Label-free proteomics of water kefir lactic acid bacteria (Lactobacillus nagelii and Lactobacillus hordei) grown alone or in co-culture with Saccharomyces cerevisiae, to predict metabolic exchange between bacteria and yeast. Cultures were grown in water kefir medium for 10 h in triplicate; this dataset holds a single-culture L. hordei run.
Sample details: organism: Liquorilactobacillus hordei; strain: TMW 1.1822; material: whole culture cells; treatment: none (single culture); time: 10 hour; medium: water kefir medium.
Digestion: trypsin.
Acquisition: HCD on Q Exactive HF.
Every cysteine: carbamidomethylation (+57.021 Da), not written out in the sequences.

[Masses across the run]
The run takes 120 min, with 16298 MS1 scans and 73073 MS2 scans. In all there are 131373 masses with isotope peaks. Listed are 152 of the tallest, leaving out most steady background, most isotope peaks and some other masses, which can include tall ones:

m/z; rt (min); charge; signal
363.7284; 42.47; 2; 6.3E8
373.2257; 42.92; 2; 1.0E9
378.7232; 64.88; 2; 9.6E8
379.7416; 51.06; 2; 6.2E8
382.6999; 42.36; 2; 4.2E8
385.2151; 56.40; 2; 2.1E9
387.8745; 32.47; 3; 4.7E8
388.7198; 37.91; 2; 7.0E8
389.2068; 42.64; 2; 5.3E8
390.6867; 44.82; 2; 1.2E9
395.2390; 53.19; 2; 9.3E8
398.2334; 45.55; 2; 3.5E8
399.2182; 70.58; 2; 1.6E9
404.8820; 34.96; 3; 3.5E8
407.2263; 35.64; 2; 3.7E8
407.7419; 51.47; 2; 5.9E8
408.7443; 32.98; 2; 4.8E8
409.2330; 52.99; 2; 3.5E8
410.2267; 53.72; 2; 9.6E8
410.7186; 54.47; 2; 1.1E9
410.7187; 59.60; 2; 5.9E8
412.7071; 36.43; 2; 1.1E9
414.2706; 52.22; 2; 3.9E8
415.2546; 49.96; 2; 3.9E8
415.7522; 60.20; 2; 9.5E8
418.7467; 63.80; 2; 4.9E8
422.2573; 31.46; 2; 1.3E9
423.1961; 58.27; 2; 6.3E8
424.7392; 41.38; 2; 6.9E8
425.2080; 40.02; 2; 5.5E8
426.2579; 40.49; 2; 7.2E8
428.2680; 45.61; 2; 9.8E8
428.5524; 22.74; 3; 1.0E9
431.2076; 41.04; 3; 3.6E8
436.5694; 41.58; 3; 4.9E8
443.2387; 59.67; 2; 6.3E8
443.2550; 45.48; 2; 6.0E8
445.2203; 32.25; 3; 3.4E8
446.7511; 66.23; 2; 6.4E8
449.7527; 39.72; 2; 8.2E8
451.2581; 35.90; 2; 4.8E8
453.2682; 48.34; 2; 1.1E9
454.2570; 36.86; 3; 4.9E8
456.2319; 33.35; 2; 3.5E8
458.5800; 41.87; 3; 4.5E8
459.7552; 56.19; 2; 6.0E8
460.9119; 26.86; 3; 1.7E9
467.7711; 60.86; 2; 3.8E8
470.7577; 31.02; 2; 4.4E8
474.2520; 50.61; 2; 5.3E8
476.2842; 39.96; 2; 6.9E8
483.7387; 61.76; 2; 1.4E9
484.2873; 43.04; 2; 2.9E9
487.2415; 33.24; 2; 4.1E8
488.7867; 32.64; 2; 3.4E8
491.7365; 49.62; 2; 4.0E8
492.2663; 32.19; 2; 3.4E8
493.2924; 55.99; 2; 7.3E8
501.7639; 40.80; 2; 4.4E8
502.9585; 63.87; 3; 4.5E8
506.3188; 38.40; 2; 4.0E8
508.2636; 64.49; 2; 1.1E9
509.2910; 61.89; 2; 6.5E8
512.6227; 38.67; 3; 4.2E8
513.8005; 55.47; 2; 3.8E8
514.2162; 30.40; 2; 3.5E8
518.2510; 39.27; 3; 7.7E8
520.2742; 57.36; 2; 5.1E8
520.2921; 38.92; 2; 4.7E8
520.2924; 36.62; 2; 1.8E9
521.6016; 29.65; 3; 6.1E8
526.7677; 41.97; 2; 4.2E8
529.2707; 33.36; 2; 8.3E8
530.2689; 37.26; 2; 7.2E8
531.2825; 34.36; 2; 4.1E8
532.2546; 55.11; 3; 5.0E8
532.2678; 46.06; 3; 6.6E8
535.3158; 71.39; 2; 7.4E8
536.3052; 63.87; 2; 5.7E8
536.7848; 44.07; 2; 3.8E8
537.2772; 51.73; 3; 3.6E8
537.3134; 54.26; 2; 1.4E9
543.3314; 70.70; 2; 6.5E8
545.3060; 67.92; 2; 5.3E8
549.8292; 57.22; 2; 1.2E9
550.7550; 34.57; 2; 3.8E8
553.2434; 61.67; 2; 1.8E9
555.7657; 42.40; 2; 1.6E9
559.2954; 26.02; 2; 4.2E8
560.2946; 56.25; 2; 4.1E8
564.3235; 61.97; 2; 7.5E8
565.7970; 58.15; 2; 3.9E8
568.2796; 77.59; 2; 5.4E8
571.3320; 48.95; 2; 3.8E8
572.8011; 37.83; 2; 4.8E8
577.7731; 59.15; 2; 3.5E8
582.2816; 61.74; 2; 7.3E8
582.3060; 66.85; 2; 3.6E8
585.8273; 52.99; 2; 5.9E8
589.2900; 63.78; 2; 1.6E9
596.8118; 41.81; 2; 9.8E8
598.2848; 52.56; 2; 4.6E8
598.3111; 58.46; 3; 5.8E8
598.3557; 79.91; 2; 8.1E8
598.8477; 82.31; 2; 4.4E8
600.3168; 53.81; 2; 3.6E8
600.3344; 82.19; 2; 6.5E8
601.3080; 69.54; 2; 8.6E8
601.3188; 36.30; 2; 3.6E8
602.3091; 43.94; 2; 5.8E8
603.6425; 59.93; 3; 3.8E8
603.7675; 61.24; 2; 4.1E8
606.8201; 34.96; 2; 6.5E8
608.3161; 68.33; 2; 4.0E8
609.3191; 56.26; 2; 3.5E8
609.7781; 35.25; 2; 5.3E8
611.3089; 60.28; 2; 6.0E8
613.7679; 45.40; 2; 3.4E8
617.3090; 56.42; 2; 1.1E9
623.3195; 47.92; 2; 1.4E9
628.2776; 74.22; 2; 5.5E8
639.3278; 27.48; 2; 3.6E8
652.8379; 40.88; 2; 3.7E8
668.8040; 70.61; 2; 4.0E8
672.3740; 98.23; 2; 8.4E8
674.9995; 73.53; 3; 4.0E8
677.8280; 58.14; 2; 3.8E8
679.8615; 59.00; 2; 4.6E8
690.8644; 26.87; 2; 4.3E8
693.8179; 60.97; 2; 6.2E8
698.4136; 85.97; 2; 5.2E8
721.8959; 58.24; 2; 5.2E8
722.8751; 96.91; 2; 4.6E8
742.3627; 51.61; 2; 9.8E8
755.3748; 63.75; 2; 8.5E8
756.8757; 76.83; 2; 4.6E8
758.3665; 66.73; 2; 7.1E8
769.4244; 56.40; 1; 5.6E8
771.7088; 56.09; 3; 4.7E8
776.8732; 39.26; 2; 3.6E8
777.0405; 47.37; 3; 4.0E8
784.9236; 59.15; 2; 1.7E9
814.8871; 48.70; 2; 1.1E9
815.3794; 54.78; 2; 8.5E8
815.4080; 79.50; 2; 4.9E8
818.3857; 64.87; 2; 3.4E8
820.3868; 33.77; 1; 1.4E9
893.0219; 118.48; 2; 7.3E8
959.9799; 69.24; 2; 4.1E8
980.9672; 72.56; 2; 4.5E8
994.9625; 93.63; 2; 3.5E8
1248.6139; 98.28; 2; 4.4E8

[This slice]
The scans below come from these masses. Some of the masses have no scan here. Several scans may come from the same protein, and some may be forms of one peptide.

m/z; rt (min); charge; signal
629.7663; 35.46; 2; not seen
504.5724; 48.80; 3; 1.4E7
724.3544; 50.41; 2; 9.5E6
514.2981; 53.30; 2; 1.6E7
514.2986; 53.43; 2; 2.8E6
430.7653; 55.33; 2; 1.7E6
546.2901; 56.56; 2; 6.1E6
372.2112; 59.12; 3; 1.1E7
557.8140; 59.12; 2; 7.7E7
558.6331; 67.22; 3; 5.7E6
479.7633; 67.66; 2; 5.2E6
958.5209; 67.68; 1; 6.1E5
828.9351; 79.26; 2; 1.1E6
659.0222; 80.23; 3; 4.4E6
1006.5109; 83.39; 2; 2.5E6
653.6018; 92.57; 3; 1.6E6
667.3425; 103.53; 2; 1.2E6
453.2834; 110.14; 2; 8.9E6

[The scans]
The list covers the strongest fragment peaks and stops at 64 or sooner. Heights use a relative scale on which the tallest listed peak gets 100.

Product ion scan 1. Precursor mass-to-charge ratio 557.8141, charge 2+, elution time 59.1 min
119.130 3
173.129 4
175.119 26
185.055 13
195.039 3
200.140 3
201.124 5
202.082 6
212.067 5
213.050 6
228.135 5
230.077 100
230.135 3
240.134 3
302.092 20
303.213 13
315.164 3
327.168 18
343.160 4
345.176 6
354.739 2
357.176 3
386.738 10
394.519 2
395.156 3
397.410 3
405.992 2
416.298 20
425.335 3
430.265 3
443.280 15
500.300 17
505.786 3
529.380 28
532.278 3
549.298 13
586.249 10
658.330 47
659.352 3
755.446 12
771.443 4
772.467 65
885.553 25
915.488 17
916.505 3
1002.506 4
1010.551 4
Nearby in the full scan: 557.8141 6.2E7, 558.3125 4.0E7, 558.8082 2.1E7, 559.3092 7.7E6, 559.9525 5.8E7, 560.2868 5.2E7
Proposed peptide: DNLNEILKR - 0.99
Protein: Alkaline-shock protein (BSQ49_07615, A0A3Q8CT36, Liquorilactobacillus hordei)
Fragment ions:
- 175.119: y1+ +R
- 303.213: y2+ +K
- 416.298: y3+ +L
- 529.380: y4+ +I
- 772.467: y6+ +NE
- 386.738: y6++
- 885.553: y7+ +L
- 443.280: y7++
- 500.300: y8++ +N
- 230.077: b2+ +DN
- 343.160: b3+ +L
- 586.249: b5+ +NE
- 755.446: y6-NH3+
- 212.067: b2-H2O+
- 213.050: b2-NH3+
- 202.082: a2+
- 315.164: a3+
- 549.298: precursor-NH3++
- 200.140: internal NL-CO
- 228.135: internal NL
- 357.176: internal LNE

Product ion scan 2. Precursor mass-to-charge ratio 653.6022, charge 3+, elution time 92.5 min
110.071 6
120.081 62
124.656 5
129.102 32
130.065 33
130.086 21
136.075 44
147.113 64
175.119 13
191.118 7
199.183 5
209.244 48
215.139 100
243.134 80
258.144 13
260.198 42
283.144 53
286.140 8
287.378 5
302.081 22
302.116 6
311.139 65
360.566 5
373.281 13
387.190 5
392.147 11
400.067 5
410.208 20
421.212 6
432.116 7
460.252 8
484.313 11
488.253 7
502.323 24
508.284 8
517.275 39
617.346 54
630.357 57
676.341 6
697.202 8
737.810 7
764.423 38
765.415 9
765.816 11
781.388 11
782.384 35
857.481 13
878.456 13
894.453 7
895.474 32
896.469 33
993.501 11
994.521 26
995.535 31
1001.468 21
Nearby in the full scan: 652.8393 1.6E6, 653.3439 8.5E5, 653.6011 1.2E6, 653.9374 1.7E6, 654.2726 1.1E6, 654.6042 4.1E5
Proposed peptide: unidentified

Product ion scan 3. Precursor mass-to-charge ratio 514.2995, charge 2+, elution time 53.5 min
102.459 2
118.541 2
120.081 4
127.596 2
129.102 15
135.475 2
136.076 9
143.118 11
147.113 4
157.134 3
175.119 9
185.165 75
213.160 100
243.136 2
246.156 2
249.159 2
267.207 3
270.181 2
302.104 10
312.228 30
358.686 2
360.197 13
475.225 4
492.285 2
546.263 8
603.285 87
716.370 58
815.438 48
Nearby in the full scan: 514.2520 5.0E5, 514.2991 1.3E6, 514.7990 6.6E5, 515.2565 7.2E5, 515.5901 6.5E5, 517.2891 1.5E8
Proposed peptide: VLVIGADNAR - 0.99
Protein: Hydroxymethylglutaryl-CoA synthase (BSQ49_04555, A0A3Q8CLQ2, Liquorilactobacillus hordei)
Fragment ions:
- 175.119: y1+ +R
- 246.156: y2+ +A
- 360.197: y3+ +N
- 475.225: y4+ +D
- 546.263: y5+ +A
- 603.285: y6+ +G
- 716.370: y7+ +I
- 358.686: y7++
- 815.438: y8+ +V
- 213.160: b2+ +VL
- 312.228: b3+ +V
- 185.165: a2+
- 270.181: internal VIG

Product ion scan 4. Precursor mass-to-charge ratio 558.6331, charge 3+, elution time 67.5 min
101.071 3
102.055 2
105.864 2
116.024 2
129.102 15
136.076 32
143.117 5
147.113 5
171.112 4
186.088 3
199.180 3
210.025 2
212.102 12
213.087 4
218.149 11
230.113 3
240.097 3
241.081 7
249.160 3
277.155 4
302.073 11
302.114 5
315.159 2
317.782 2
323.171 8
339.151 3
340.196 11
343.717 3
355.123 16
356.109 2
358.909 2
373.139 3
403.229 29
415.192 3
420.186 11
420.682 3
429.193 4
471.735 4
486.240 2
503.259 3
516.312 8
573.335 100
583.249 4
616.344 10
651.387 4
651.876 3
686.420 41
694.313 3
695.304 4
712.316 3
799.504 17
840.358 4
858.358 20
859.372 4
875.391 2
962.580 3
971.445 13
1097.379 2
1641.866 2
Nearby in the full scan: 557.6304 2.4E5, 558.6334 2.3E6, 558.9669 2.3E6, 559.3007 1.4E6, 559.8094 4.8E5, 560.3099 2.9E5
Proposed peptide: QEDPNKYLIGIGQAK - 0.99
Protein: Hydroxymethylglutaryl-CoA synthase (BSQ49_04555, A0A3Q8CLQ2, Liquorilactobacillus hordei)
Fragment ions:
- 147.113: y1+ +K
- 218.149: y2+ +A
- 403.229: y4+ +GQ
- 516.312: y5+ +I
- 573.335: y6+ +G
- 686.420: y7+ +I
- 343.717: y7++
- 799.504: y8+ +L
- 962.580: y9+ +Y
- 651.387: y12++ +PNK
- 373.139: b3+ +QED
- 712.316: b6+ +PNK
- 875.391: b7+ +Y
- 129.102: y1-H2O+
- 240.097: b2-H2O+
- 241.081: b2-NH3+
- 355.123: b3-H2O+
- 356.109: b3-NH3+
- 694.313: b6-H2O+
- 695.304: b6-NH3+
- 858.358: b7-NH3+
- 429.193: b7-H2O++
- 971.445: b8-NH3+
- 101.071: a1+
- 230.113: a2+
- 143.117: internal IG-CO
- 171.112: internal IG
- 186.088: internal GQ
- 212.102: internal PN
- 213.087: internal DP
- 249.160: internal YL-CO
- 277.155: internal YL
- 340.196: internal PNK
- 503.259: internal PNKY
- 616.344: internal PNKYL
- 102.055: imm(E)
- 136.076: imm(Y)

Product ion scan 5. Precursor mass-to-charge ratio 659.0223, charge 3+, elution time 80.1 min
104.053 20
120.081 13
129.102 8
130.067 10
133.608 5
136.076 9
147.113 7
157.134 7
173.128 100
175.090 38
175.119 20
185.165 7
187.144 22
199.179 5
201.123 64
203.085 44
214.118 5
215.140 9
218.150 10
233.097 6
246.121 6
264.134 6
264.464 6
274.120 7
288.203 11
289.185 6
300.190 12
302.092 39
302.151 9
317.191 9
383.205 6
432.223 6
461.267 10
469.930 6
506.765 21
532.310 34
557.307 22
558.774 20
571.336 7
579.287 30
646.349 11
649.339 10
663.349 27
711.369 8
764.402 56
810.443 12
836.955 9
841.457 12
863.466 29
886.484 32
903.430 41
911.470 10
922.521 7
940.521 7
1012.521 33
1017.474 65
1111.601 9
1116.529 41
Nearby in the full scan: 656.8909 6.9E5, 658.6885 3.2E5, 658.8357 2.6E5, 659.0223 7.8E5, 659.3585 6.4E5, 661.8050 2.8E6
Proposed peptide: MAVIRPTQDVVTMAATAAK with an M+1 precursor - 0.99
Protein: Hydroxymethylglutaryl-CoA synthase (BSQ49_04555, A0A3Q8CLQ2, Liquorilactobacillus hordei)
Fragment ions:
- 147.113: y1+ +K
- 218.150: y2+ +A
- 289.185: y3+ +A
- 461.267: y5+ +AT
- 532.310: y6+ +A
- 663.349: y7+ +M
- 764.402: y8+ +T
- 863.466: y9+ +V
- 836.955: y16++
- 886.484: y17++ +V
- 203.085: b2+ +MA
- 302.151: b3+ +V
- 571.336: b5+ +IR
- 1012.521: b9+
- 506.765: b9++
- 1111.601: b10+ +V
- 129.102: y1-H2O+
- 201.123: y2-NH3+
- 175.090: a2+
- 233.097: internal TM
- 274.120: internal MAA
- 300.190: internal VVT
- 104.053: imm(M)

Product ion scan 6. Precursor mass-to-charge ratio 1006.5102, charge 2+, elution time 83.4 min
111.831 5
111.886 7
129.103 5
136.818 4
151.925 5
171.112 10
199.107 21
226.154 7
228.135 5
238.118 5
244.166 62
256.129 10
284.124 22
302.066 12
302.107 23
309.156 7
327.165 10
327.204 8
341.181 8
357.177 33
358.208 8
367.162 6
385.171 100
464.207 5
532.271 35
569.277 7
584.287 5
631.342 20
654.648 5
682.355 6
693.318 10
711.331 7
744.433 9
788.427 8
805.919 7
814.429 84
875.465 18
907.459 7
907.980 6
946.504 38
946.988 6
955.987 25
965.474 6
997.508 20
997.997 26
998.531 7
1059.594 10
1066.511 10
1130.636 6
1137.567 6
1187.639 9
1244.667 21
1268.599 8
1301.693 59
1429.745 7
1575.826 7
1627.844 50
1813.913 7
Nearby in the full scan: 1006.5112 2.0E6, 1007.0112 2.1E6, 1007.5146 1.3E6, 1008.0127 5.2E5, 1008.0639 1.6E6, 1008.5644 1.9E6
Proposed peptide: TPGEPTQGGGAIAMLVSSNPK - 0.99
Protein: Hydroxymethylglutaryl-CoA synthase (BSQ49_04555, A0A3Q8CLQ2, Liquorilactobacillus hordei)
Fragment ions:
- 244.166: y2+ +PK
- 358.208: y3+ +N
- 532.271: y5+ +SS
- 631.342: y6+ +V
- 744.433: y7+ +L
- 875.465: y8+ +M
- 946.504: y9+ +A
- 1059.594: y10+ +I
- 1130.636: y11+ +A
- 1187.639: y12+ +G
- 1244.667: y13+ +G
- 1301.693: y14+ +G
- 1429.745: y15+ +Q
- 1627.844: y17+ +PT
- 814.429: y17++
- 1813.913: y19+ +GE
- 907.459: y19++
- 955.987: y20++ +P
- 199.107: b2+ +TP
- 256.129: b3+ +G
- 385.171: b4+ +E
- 711.331: b7+ +PTQ
- 1066.511: b12+
- 1137.567: b13+ +A
- 1268.599: b14+ +M
- 129.103: y1-H2O+
- 226.154: y2-H2O+
- 341.181: y3-NH3+
- 805.919: y17-NH3++
- 946.988: y20-H2O++
- 238.118: b3-H2O+
- 367.162: b4-H2O+
- 464.207: b5-H2O+
- 693.318: b7-H2O+
- 171.112: a2+
- 228.135: a3+
- 357.177: a4+
- 997.508: precursor-H2O++
- 997.997: precursor-NH3++
- 284.124: internal PGE
- 309.156: internal PTQ-H2O
- 327.165: internal PTQ

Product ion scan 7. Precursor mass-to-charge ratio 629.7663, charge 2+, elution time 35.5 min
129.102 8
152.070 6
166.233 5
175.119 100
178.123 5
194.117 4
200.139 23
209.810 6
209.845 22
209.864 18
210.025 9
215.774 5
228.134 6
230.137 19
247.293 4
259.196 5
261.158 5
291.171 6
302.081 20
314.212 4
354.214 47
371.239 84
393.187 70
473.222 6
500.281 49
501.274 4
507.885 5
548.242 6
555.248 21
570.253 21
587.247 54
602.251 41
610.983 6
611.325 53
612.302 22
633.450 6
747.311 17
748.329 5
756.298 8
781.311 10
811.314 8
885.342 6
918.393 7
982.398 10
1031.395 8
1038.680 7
Proposed peptide: none found

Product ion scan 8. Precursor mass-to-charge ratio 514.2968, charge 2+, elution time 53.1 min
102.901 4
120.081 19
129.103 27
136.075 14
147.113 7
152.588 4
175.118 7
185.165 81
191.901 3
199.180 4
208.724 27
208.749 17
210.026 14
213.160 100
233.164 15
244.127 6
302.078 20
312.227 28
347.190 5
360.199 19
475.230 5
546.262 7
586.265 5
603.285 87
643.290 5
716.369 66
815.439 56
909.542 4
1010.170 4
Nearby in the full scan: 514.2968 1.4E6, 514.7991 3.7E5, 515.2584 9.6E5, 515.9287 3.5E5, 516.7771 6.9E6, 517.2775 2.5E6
Same precursor as scan 3 and at about the same time. Recurring here: scan 3's b3+, y1+, y3+, y4+, y5+, y6+, y7+ and y8+.
Proposed peptide: VLVIGADNAR - 0.99
Protein: Hydroxymethylglutaryl-CoA synthase (BSQ49_04555, A0A3Q8CLQ2, Liquorilactobacillus hordei)
Fragment ions:
- 175.118: y1+ +R
- 360.199: y3+ +NA
- 475.230: y4+ +D
- 546.262: y5+ +A
- 603.285: y6+ +G
- 716.369: y7+ +I
- 815.439: y8+ +V
- 213.160: b2+ +VL
- 312.227: b3+ +V
- 185.165: a2+

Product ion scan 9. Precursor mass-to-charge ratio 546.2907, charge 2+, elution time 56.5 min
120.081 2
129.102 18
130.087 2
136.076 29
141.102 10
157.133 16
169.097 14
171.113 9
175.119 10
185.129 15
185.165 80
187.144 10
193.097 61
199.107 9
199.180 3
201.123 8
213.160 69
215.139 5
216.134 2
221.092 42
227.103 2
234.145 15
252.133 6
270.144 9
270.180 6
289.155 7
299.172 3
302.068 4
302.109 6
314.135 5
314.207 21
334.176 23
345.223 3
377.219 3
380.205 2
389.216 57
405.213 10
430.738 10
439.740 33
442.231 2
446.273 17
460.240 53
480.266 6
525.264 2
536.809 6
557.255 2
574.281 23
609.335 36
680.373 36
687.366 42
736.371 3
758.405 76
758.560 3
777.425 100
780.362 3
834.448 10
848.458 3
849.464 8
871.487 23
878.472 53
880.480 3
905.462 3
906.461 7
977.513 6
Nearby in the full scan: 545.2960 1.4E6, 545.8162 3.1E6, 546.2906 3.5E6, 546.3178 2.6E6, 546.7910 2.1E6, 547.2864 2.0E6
Proposed peptide: GYIALNPESK - 0.99
Protein: Hydroxymethylglutaryl-CoA synthase (BSQ49_04555, A0A3Q8CLQ2, Liquorilactobacillus hordei)
Fragment ions:
- 234.145: y2+ +SK
- 460.240: y4+ +PE
- 574.281: y5+ +N
- 687.366: y6+ +L
- 758.405: y7+ +A
- 871.487: y8+ +I
- 221.092: b2+ +GY
- 334.176: b3+ +I
- 405.213: b4+ +A
- 129.102: y1-H2O+
- 130.087: y1-NH3+
- 216.134: y2-H2O+
- 442.231: y4-H2O+
- 557.255: y5-NH3+
- 193.097: a2+
- 377.219: a4+
- 299.172: internal ALN
- 314.135: internal PES
- 136.076: imm(Y)

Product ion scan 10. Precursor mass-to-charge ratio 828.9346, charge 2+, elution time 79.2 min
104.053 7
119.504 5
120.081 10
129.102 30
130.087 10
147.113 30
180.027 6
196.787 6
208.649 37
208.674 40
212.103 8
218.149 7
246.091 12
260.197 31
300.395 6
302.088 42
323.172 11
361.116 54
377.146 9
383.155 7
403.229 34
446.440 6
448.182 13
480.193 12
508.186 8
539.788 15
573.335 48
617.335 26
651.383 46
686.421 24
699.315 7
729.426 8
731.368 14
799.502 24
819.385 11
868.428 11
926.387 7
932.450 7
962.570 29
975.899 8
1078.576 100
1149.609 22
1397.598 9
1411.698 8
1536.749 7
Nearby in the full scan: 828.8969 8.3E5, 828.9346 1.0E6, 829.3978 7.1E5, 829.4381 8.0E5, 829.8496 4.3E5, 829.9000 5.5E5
Relative to scan 4, this peptide measures about 17.02 Da lighter. Shared peaks include scan 4's y1+, y2+, y4+, y6+, y7+, y8+, y9+ and y12++.
Proposed peptide: [Gln->pyro-Glu]-QEDPNKYLIGIGQAK - 0.99
Protein: Hydroxymethylglutaryl-CoA synthase (BSQ49_04555, A0A3Q8CLQ2, Liquorilactobacillus hordei)
Fragment ions:
- 147.113: y1+ +K
- 218.149: y2+ +A
- 403.229: y4+ +GQ
- 573.335: y6+ +GI
- 686.421: y7+ +I
- 799.502: y8+ +L
- 962.570: y9+ +Y
- 651.383: y12++ +PNK
- 129.102: y1-H2O+
- 130.087: y1-NH3+
- 729.426: internal PNKYLI
Probable second peptide in the scan: MNDFAPLHNPMEIK [z=2] - b2+ 246.091, y2+ 260.197, b3+ 361.116, b4+ 508.186, y5+ 617.335, y9+ 1078.576, y10+ 1149.609, b12+ 1397.598, y12+ 1411.698

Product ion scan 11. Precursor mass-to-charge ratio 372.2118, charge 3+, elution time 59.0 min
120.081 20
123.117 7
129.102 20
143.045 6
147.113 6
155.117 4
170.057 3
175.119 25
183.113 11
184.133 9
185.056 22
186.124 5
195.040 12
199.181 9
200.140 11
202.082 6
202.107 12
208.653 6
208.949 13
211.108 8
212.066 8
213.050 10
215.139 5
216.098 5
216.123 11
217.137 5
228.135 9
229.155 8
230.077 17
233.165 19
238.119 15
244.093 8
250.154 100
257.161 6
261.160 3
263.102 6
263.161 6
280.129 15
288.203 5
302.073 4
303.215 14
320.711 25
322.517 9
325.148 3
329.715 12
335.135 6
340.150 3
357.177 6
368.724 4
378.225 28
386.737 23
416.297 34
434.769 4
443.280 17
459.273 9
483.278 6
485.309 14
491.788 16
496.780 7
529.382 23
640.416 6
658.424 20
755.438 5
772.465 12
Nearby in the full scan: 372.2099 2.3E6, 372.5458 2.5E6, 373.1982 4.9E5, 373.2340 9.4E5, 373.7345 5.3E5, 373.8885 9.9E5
Same neutral mass as scan 1, in a different charge state and at about the same time. The peaks in common include that scan's b2+, y1+, y2+, y3+, y4+, y6+, y6++ and y7++.
Proposed peptide: DNLNEILKR - 0.99
Protein: Alkaline-shock protein (BSQ49_07615, A0A3Q8CT36, Liquorilactobacillus hordei)
Fragment ions:
- 175.119: y1+ +R
- 303.215: y2+ +K
- 416.297: y3+ +L
- 208.653: y3++
- 529.382: y4+ +I
- 658.424: y5+ +E
- 329.715: y5++
- 772.465: y6+ +N
- 386.737: y6++
- 443.280: y7++ +L
- 230.077: b2+ +DN
- 200.140: y3-NH3++
- 640.416: y5-H2O+
- 320.711: y5-H2O++
- 755.438: y6-NH3+
- 378.225: y6-NH3++
- 434.769: y7-NH3++
- 491.788: y8-NH3++
- 212.066: b2-H2O+
- 213.050: b2-NH3+
- 325.148: b3-H2O+
- 202.082: a2+
- 216.098: internal NE-CO
- 228.135: internal NL
- 244.093: internal NE
- 357.177: internal LNE

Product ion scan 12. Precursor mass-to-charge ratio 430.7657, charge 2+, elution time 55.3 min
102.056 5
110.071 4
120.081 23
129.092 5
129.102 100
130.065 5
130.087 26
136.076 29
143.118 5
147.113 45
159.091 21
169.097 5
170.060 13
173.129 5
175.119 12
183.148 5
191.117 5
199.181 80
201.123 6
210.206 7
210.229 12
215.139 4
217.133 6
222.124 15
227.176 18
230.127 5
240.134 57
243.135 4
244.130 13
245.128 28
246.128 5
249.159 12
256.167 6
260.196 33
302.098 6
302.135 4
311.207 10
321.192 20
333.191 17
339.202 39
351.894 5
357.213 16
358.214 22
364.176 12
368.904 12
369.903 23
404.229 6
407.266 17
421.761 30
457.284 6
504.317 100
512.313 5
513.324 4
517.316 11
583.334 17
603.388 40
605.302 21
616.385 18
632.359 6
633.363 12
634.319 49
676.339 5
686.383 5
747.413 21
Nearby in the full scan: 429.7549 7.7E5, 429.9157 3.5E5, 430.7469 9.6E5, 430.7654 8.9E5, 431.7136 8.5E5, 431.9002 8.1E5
Proposed peptide: EKVPFLK - 0.99
Protein: Crp/Fnr family transcriptional regulator (BSQ49_00410, A0A3S6QLZ2, Liquorilactobacillus hordei)
Fragment ions:
- 147.113: y1+ +K
- 260.196: y2+ +L
- 407.266: y3+ +F
- 504.317: y4+ +P
- 603.388: y5+ +V
- 357.213: b3+ +EKV
- 129.102: y1-H2O+
- 130.087: y1-NH3+
- 240.134: b2-H2O+
- 339.202: b3-H2O+
- 102.056: a1+
- 421.761: precursor-H2O++
- 358.214: internal PFL
- 457.284: internal VPFL
- 120.081: imm(F)

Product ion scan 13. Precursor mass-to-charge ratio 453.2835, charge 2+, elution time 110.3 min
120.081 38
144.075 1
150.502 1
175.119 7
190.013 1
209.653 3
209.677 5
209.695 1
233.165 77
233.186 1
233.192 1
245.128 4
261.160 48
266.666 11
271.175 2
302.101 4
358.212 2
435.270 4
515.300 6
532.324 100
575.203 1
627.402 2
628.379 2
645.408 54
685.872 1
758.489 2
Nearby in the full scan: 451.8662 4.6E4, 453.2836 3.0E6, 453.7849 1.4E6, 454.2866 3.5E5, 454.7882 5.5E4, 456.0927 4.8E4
Proposed peptide: FIIPFIR - 0.99
Protein: Crp/Fnr family transcriptional regulator (BSQ49_00410, A0A3S6QLZ2, Liquorilactobacillus hordei)
Fragment ions:
- 175.119: y1+ +R
- 435.270: y3+ +FI
- 532.324: y4+ +P
- 266.666: y4++
- 645.408: y5+ +I
- 758.489: y6+ +I
- 261.160: b2+ +FI
- 271.175: y2-NH3+
- 515.300: y4-NH3+
- 628.379: y5-NH3+
- 233.165: a2+
- 245.128: internal PF
- 358.212: internal IPF
- 120.081: imm(F)

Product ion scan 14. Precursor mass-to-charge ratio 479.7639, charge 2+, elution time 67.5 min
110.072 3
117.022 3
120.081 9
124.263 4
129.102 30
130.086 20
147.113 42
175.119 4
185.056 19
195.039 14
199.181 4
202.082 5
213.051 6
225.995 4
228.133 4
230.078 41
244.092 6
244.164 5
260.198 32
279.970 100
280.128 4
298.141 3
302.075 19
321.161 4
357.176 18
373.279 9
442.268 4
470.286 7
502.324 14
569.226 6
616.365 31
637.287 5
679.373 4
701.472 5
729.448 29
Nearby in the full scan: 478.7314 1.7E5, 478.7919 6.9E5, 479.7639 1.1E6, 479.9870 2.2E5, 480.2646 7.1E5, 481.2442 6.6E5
Relative to scan 11, the neutral mass is about 156.10 Da lighter. Recurring here: scan 11's b2+. Moved by the same mass: scan 11's y2+ to 147.113 (y1+ here), y3+ to 260.198 (y2+ here), y4+ to 373.279 (y3+ here), y5+ to 502.324 (y4+ here), y6+ to 616.365 (y5+ here).
Proposed peptide: DNLNEILK - 0.99
Protein: Alkaline-shock protein (BSQ49_07615, A0A3Q8CT36, Liquorilactobacillus hordei)
Fragment ions:
- 147.113: y1+ +K
- 260.198: y2+ +L
- 373.279: y3+ +I
- 502.324: y4+ +E
- 616.365: y5+ +N
- 729.448: y6+ +L
- 230.078: b2+ +DN
- 129.102: y1-H2O+
- 130.086: y1-NH3+
- 213.051: b2-NH3+
- 569.226: b5-NH3+
- 202.082: a2+
- 228.133: internal NL
- 244.092: internal NE
- 357.176: internal LNE

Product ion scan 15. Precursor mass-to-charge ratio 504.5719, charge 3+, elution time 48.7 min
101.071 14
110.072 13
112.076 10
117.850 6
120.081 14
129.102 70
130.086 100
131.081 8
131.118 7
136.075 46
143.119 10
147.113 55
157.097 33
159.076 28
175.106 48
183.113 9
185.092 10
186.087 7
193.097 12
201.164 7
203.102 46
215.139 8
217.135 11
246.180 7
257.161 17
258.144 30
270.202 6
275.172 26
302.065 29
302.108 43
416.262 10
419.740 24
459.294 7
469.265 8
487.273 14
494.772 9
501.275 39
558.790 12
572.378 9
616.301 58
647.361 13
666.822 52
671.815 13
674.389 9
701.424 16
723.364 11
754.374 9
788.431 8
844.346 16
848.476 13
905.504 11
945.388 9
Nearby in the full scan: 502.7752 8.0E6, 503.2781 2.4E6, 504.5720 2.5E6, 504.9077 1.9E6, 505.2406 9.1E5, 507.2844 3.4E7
Proposed peptide: unknown

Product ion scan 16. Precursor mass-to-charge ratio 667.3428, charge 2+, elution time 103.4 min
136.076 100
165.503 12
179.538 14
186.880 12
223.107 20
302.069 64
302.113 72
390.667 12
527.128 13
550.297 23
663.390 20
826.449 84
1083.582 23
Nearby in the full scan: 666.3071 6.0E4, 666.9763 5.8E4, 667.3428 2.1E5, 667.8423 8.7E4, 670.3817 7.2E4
Proposed peptide: YSSGIYLDFLR - 0.90
Protein: Hydroxymethylglutaryl-CoA synthase (BSQ49_04555, A0A3Q8CLQ2, Liquorilactobacillus hordei)
Fragment ions:
- 550.297: y4+
- 663.390: y5+ +L
- 826.449: y6+ +Y
- 1083.582: y9+ +SGI
- 223.107: a2+
- 136.076: imm(Y)

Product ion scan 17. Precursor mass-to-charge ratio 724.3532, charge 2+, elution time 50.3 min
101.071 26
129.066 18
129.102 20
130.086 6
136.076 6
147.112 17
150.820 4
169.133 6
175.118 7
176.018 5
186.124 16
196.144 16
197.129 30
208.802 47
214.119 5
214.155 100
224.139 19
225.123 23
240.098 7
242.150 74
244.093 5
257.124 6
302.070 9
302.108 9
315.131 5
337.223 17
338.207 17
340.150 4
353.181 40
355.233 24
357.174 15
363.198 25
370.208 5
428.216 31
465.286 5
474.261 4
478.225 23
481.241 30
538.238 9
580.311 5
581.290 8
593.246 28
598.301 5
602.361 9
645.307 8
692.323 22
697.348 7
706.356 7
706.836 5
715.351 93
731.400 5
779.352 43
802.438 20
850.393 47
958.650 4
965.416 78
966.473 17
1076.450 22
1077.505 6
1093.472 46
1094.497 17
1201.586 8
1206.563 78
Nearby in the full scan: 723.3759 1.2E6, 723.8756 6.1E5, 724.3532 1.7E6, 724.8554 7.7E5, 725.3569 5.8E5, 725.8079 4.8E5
Proposed peptide: QILQDASVDDSTR - 0.99
Protein: Hydroxymethylglutaryl-CoA synthase (BSQ49_04555, A0A3Q8CLQ2, Liquorilactobacillus hordei)
Fragment ions:
- 175.118: y1+ +R
- 363.198: y3+ +ST
- 478.225: y4+ +D
- 593.246: y5+ +D
- 692.323: y6+ +V
- 779.352: y7+ +S
- 850.393: y8+ +A
- 965.416: y9+ +D
- 1093.472: y10+ +Q
- 1206.563: y11+ +L
- 242.150: b2+ +QI
- 355.233: b3+ +L
- 1076.450: y10-NH3+
- 538.238: y10-H2O++
- 224.139: b2-H2O+
- 225.123: b2-NH3+
- 337.223: b3-H2O+
- 338.207: b3-NH3+
- 465.286: b4-H2O+
- 580.311: b5-H2O+
- 581.290: b5-NH3+
- 101.071: a1+
- 214.155: a2+
- 715.351: precursor-H2O++
- 244.093: internal QD
- 315.131: internal QDA
- 357.174: internal LQD
- 428.216: internal LQDA

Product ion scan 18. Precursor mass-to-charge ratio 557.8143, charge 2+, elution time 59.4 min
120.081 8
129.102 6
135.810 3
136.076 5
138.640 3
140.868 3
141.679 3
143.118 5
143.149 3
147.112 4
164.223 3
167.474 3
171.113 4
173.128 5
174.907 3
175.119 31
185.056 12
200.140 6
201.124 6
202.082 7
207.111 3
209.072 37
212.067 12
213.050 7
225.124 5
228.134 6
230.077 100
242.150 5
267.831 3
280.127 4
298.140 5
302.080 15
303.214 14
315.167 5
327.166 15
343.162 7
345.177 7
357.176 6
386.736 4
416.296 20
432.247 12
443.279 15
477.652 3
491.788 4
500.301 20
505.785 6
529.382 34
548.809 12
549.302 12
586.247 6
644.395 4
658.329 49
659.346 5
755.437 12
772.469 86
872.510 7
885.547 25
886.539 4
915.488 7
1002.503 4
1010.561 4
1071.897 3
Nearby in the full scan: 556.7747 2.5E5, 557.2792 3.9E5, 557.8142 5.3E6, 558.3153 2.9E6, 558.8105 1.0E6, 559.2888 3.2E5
Same precursor as scan 1 and at about the same time. Recurring here: scan 1's y2+, y3+, y4+, y6+, y6++, y7+, y7++ and y8++.
Proposed peptide: DNLNEILKR - 0.99
Protein: Alkaline-shock protein (BSQ49_07615, A0A3Q8CT36, Liquorilactobacillus hordei)
Fragment ions:
- 175.119: y1+ +R
- 303.214: y2+ +K
- 416.296: y3+ +L
- 529.382: y4+ +I
- 772.469: y6+ +NE
- 386.736: y6++
- 885.547: y7+ +L
- 443.279: y7++
- 500.301: y8++ +N
- 230.077: b2+ +DN
- 343.162: b3+ +L
- 586.247: b5+ +NE
- 755.437: y6-NH3+
- 491.788: y8-NH3++
- 212.067: b2-H2O+
- 213.050: b2-NH3+
- 202.082: a2+
- 315.167: a3+
- 548.809: precursor-H2O++
- 549.302: precursor-NH3++
- 200.140: internal NL-CO
- 228.134: internal NL
- 357.176: internal LNE

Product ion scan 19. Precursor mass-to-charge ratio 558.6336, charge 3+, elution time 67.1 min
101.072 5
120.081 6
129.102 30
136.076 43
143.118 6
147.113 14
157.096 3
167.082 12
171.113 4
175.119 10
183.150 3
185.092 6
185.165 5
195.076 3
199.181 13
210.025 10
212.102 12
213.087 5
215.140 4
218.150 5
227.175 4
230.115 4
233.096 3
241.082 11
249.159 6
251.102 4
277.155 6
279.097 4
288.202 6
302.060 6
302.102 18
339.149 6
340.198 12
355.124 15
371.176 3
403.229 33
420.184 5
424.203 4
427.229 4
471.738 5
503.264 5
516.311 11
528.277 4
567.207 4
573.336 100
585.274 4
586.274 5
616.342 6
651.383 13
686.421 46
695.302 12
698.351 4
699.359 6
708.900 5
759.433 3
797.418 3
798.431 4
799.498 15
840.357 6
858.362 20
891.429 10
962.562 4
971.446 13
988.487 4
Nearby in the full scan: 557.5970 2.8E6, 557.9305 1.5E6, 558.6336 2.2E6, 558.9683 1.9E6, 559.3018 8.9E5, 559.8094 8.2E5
The same precursor as scan 4 and at about the same time. Shared peaks include scan 4's y2+, y4+, y5+, y6+, y7+, y8+, y9+ and y12++.
Proposed peptide: QEDPNKYLIGIGQAK - 0.99
Protein: Hydroxymethylglutaryl-CoA synthase (BSQ49_04555, A0A3Q8CLQ2, Liquorilactobacillus hordei)
Fragment ions:
- 147.113: y1+ +K
- 218.150: y2+ +A
- 403.229: y4+ +GQ
- 516.311: y5+ +I
- 573.336: y6+ +G
- 686.421: y7+ +I
- 799.498: y8+ +L
- 962.562: y9+ +Y
- 651.383: y12++ +PNK
- 708.900: y13++ +D
- 988.487: b8+
- 129.102: y1-H2O+
- 241.082: b2-NH3+
- 355.124: b3-H2O+
- 567.207: b5-NH3+
- 695.302: b6-NH3+
- 858.362: b7-NH3+
- 971.446: b8-NH3+
- 101.072: a1+
- 230.115: a2+
- 143.118: internal IG-CO
- 171.113: internal IG
- 185.092: internal DP-CO
- 199.181: internal LI-CO
- 212.102: internal PN
- 213.087: internal DP
- 227.175: internal LI
- 249.159: internal YL-CO
- 277.155: internal YL
- 340.198: internal PNK
- 503.264: internal PNKY
- 616.342: internal PNKYL
- 136.076: imm(Y)

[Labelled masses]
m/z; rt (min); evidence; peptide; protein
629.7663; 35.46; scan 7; unknown; -
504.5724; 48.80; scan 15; unknown; -
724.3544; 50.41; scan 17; QILQDASVDDSTR; Hydroxymethylglutaryl-CoA synthase (A0A3Q8CLQ2)
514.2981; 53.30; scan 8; VLVIGADNAR; Hydroxymethylglutaryl-CoA synthase (A0A3Q8CLQ2)
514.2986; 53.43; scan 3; VLVIGADNAR; Hydroxymethylglutaryl-CoA synthase (A0A3Q8CLQ2)
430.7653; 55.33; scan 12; EKVPFLK; Crp/Fnr family transcriptional regulator (A0A3S6QLZ2)
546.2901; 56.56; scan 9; GYIALNPESK; Hydroxymethylglutaryl-CoA synthase (A0A3Q8CLQ2)
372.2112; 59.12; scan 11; DNLNEILKR; Alkaline-shock protein (A0A3Q8CT36)
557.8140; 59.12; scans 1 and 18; DNLNEILKR; Alkaline-shock protein (A0A3Q8CT36)
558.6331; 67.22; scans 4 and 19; QEDPNKYLIGIGQAK; Hydroxymethylglutaryl-CoA synthase (A0A3Q8CLQ2)
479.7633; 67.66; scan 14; DNLNEILK; Alkaline-shock protein (A0A3Q8CT36)
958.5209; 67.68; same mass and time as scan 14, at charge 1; DNLNEILK; Alkaline-shock protein (A0A3Q8CT36)
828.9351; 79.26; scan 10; [Gln->pyro-Glu]-QEDPNKYLIGIGQAK; Hydroxymethylglutaryl-CoA synthase (A0A3Q8CLQ2)
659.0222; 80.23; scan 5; MAVIRPTQDVVTMAATAAK with an M+1 precursor; Hydroxymethylglutaryl-CoA synthase (A0A3Q8CLQ2)
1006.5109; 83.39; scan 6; TPGEPTQGGGAIAMLVSSNPK; Hydroxymethylglutaryl-CoA synthase (A0A3Q8CLQ2)
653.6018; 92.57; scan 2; unknown; -
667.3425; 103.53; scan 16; YSSGIYLDFLR; Hydroxymethylglutaryl-CoA synthase (A0A3Q8CLQ2)
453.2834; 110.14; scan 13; FIIPFIR; Crp/Fnr family transcriptional regulator (A0A3S6QLZ2)

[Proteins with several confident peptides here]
- Scans 1, 11, 14 and 18: 2 peptides of Alkaline-shock protein (BSQ49_07615, A0A3Q8CT36, Liquorilactobacillus hordei). These scans cover residues 44-52 of its 120 residues.
- Scans 3, 4, 5, 6, 8, 9, 10, 16, 17 and 19: 7 peptides of Hydroxymethylglutaryl-CoA synthase (BSQ49_04555, A0A3Q8CLQ2, Liquorilactobacillus hordei). These scans cover residues 27-60, 123-142, 147-167, 200-210 and 246-258 of its 387 residues.
- Scans 12 and 13: 2 peptides of Crp/Fnr family transcriptional regulator (BSQ49_00410, A0A3S6QLZ2, Liquorilactobacillus hordei). These scans cover residues 147-160 of its 166 residues.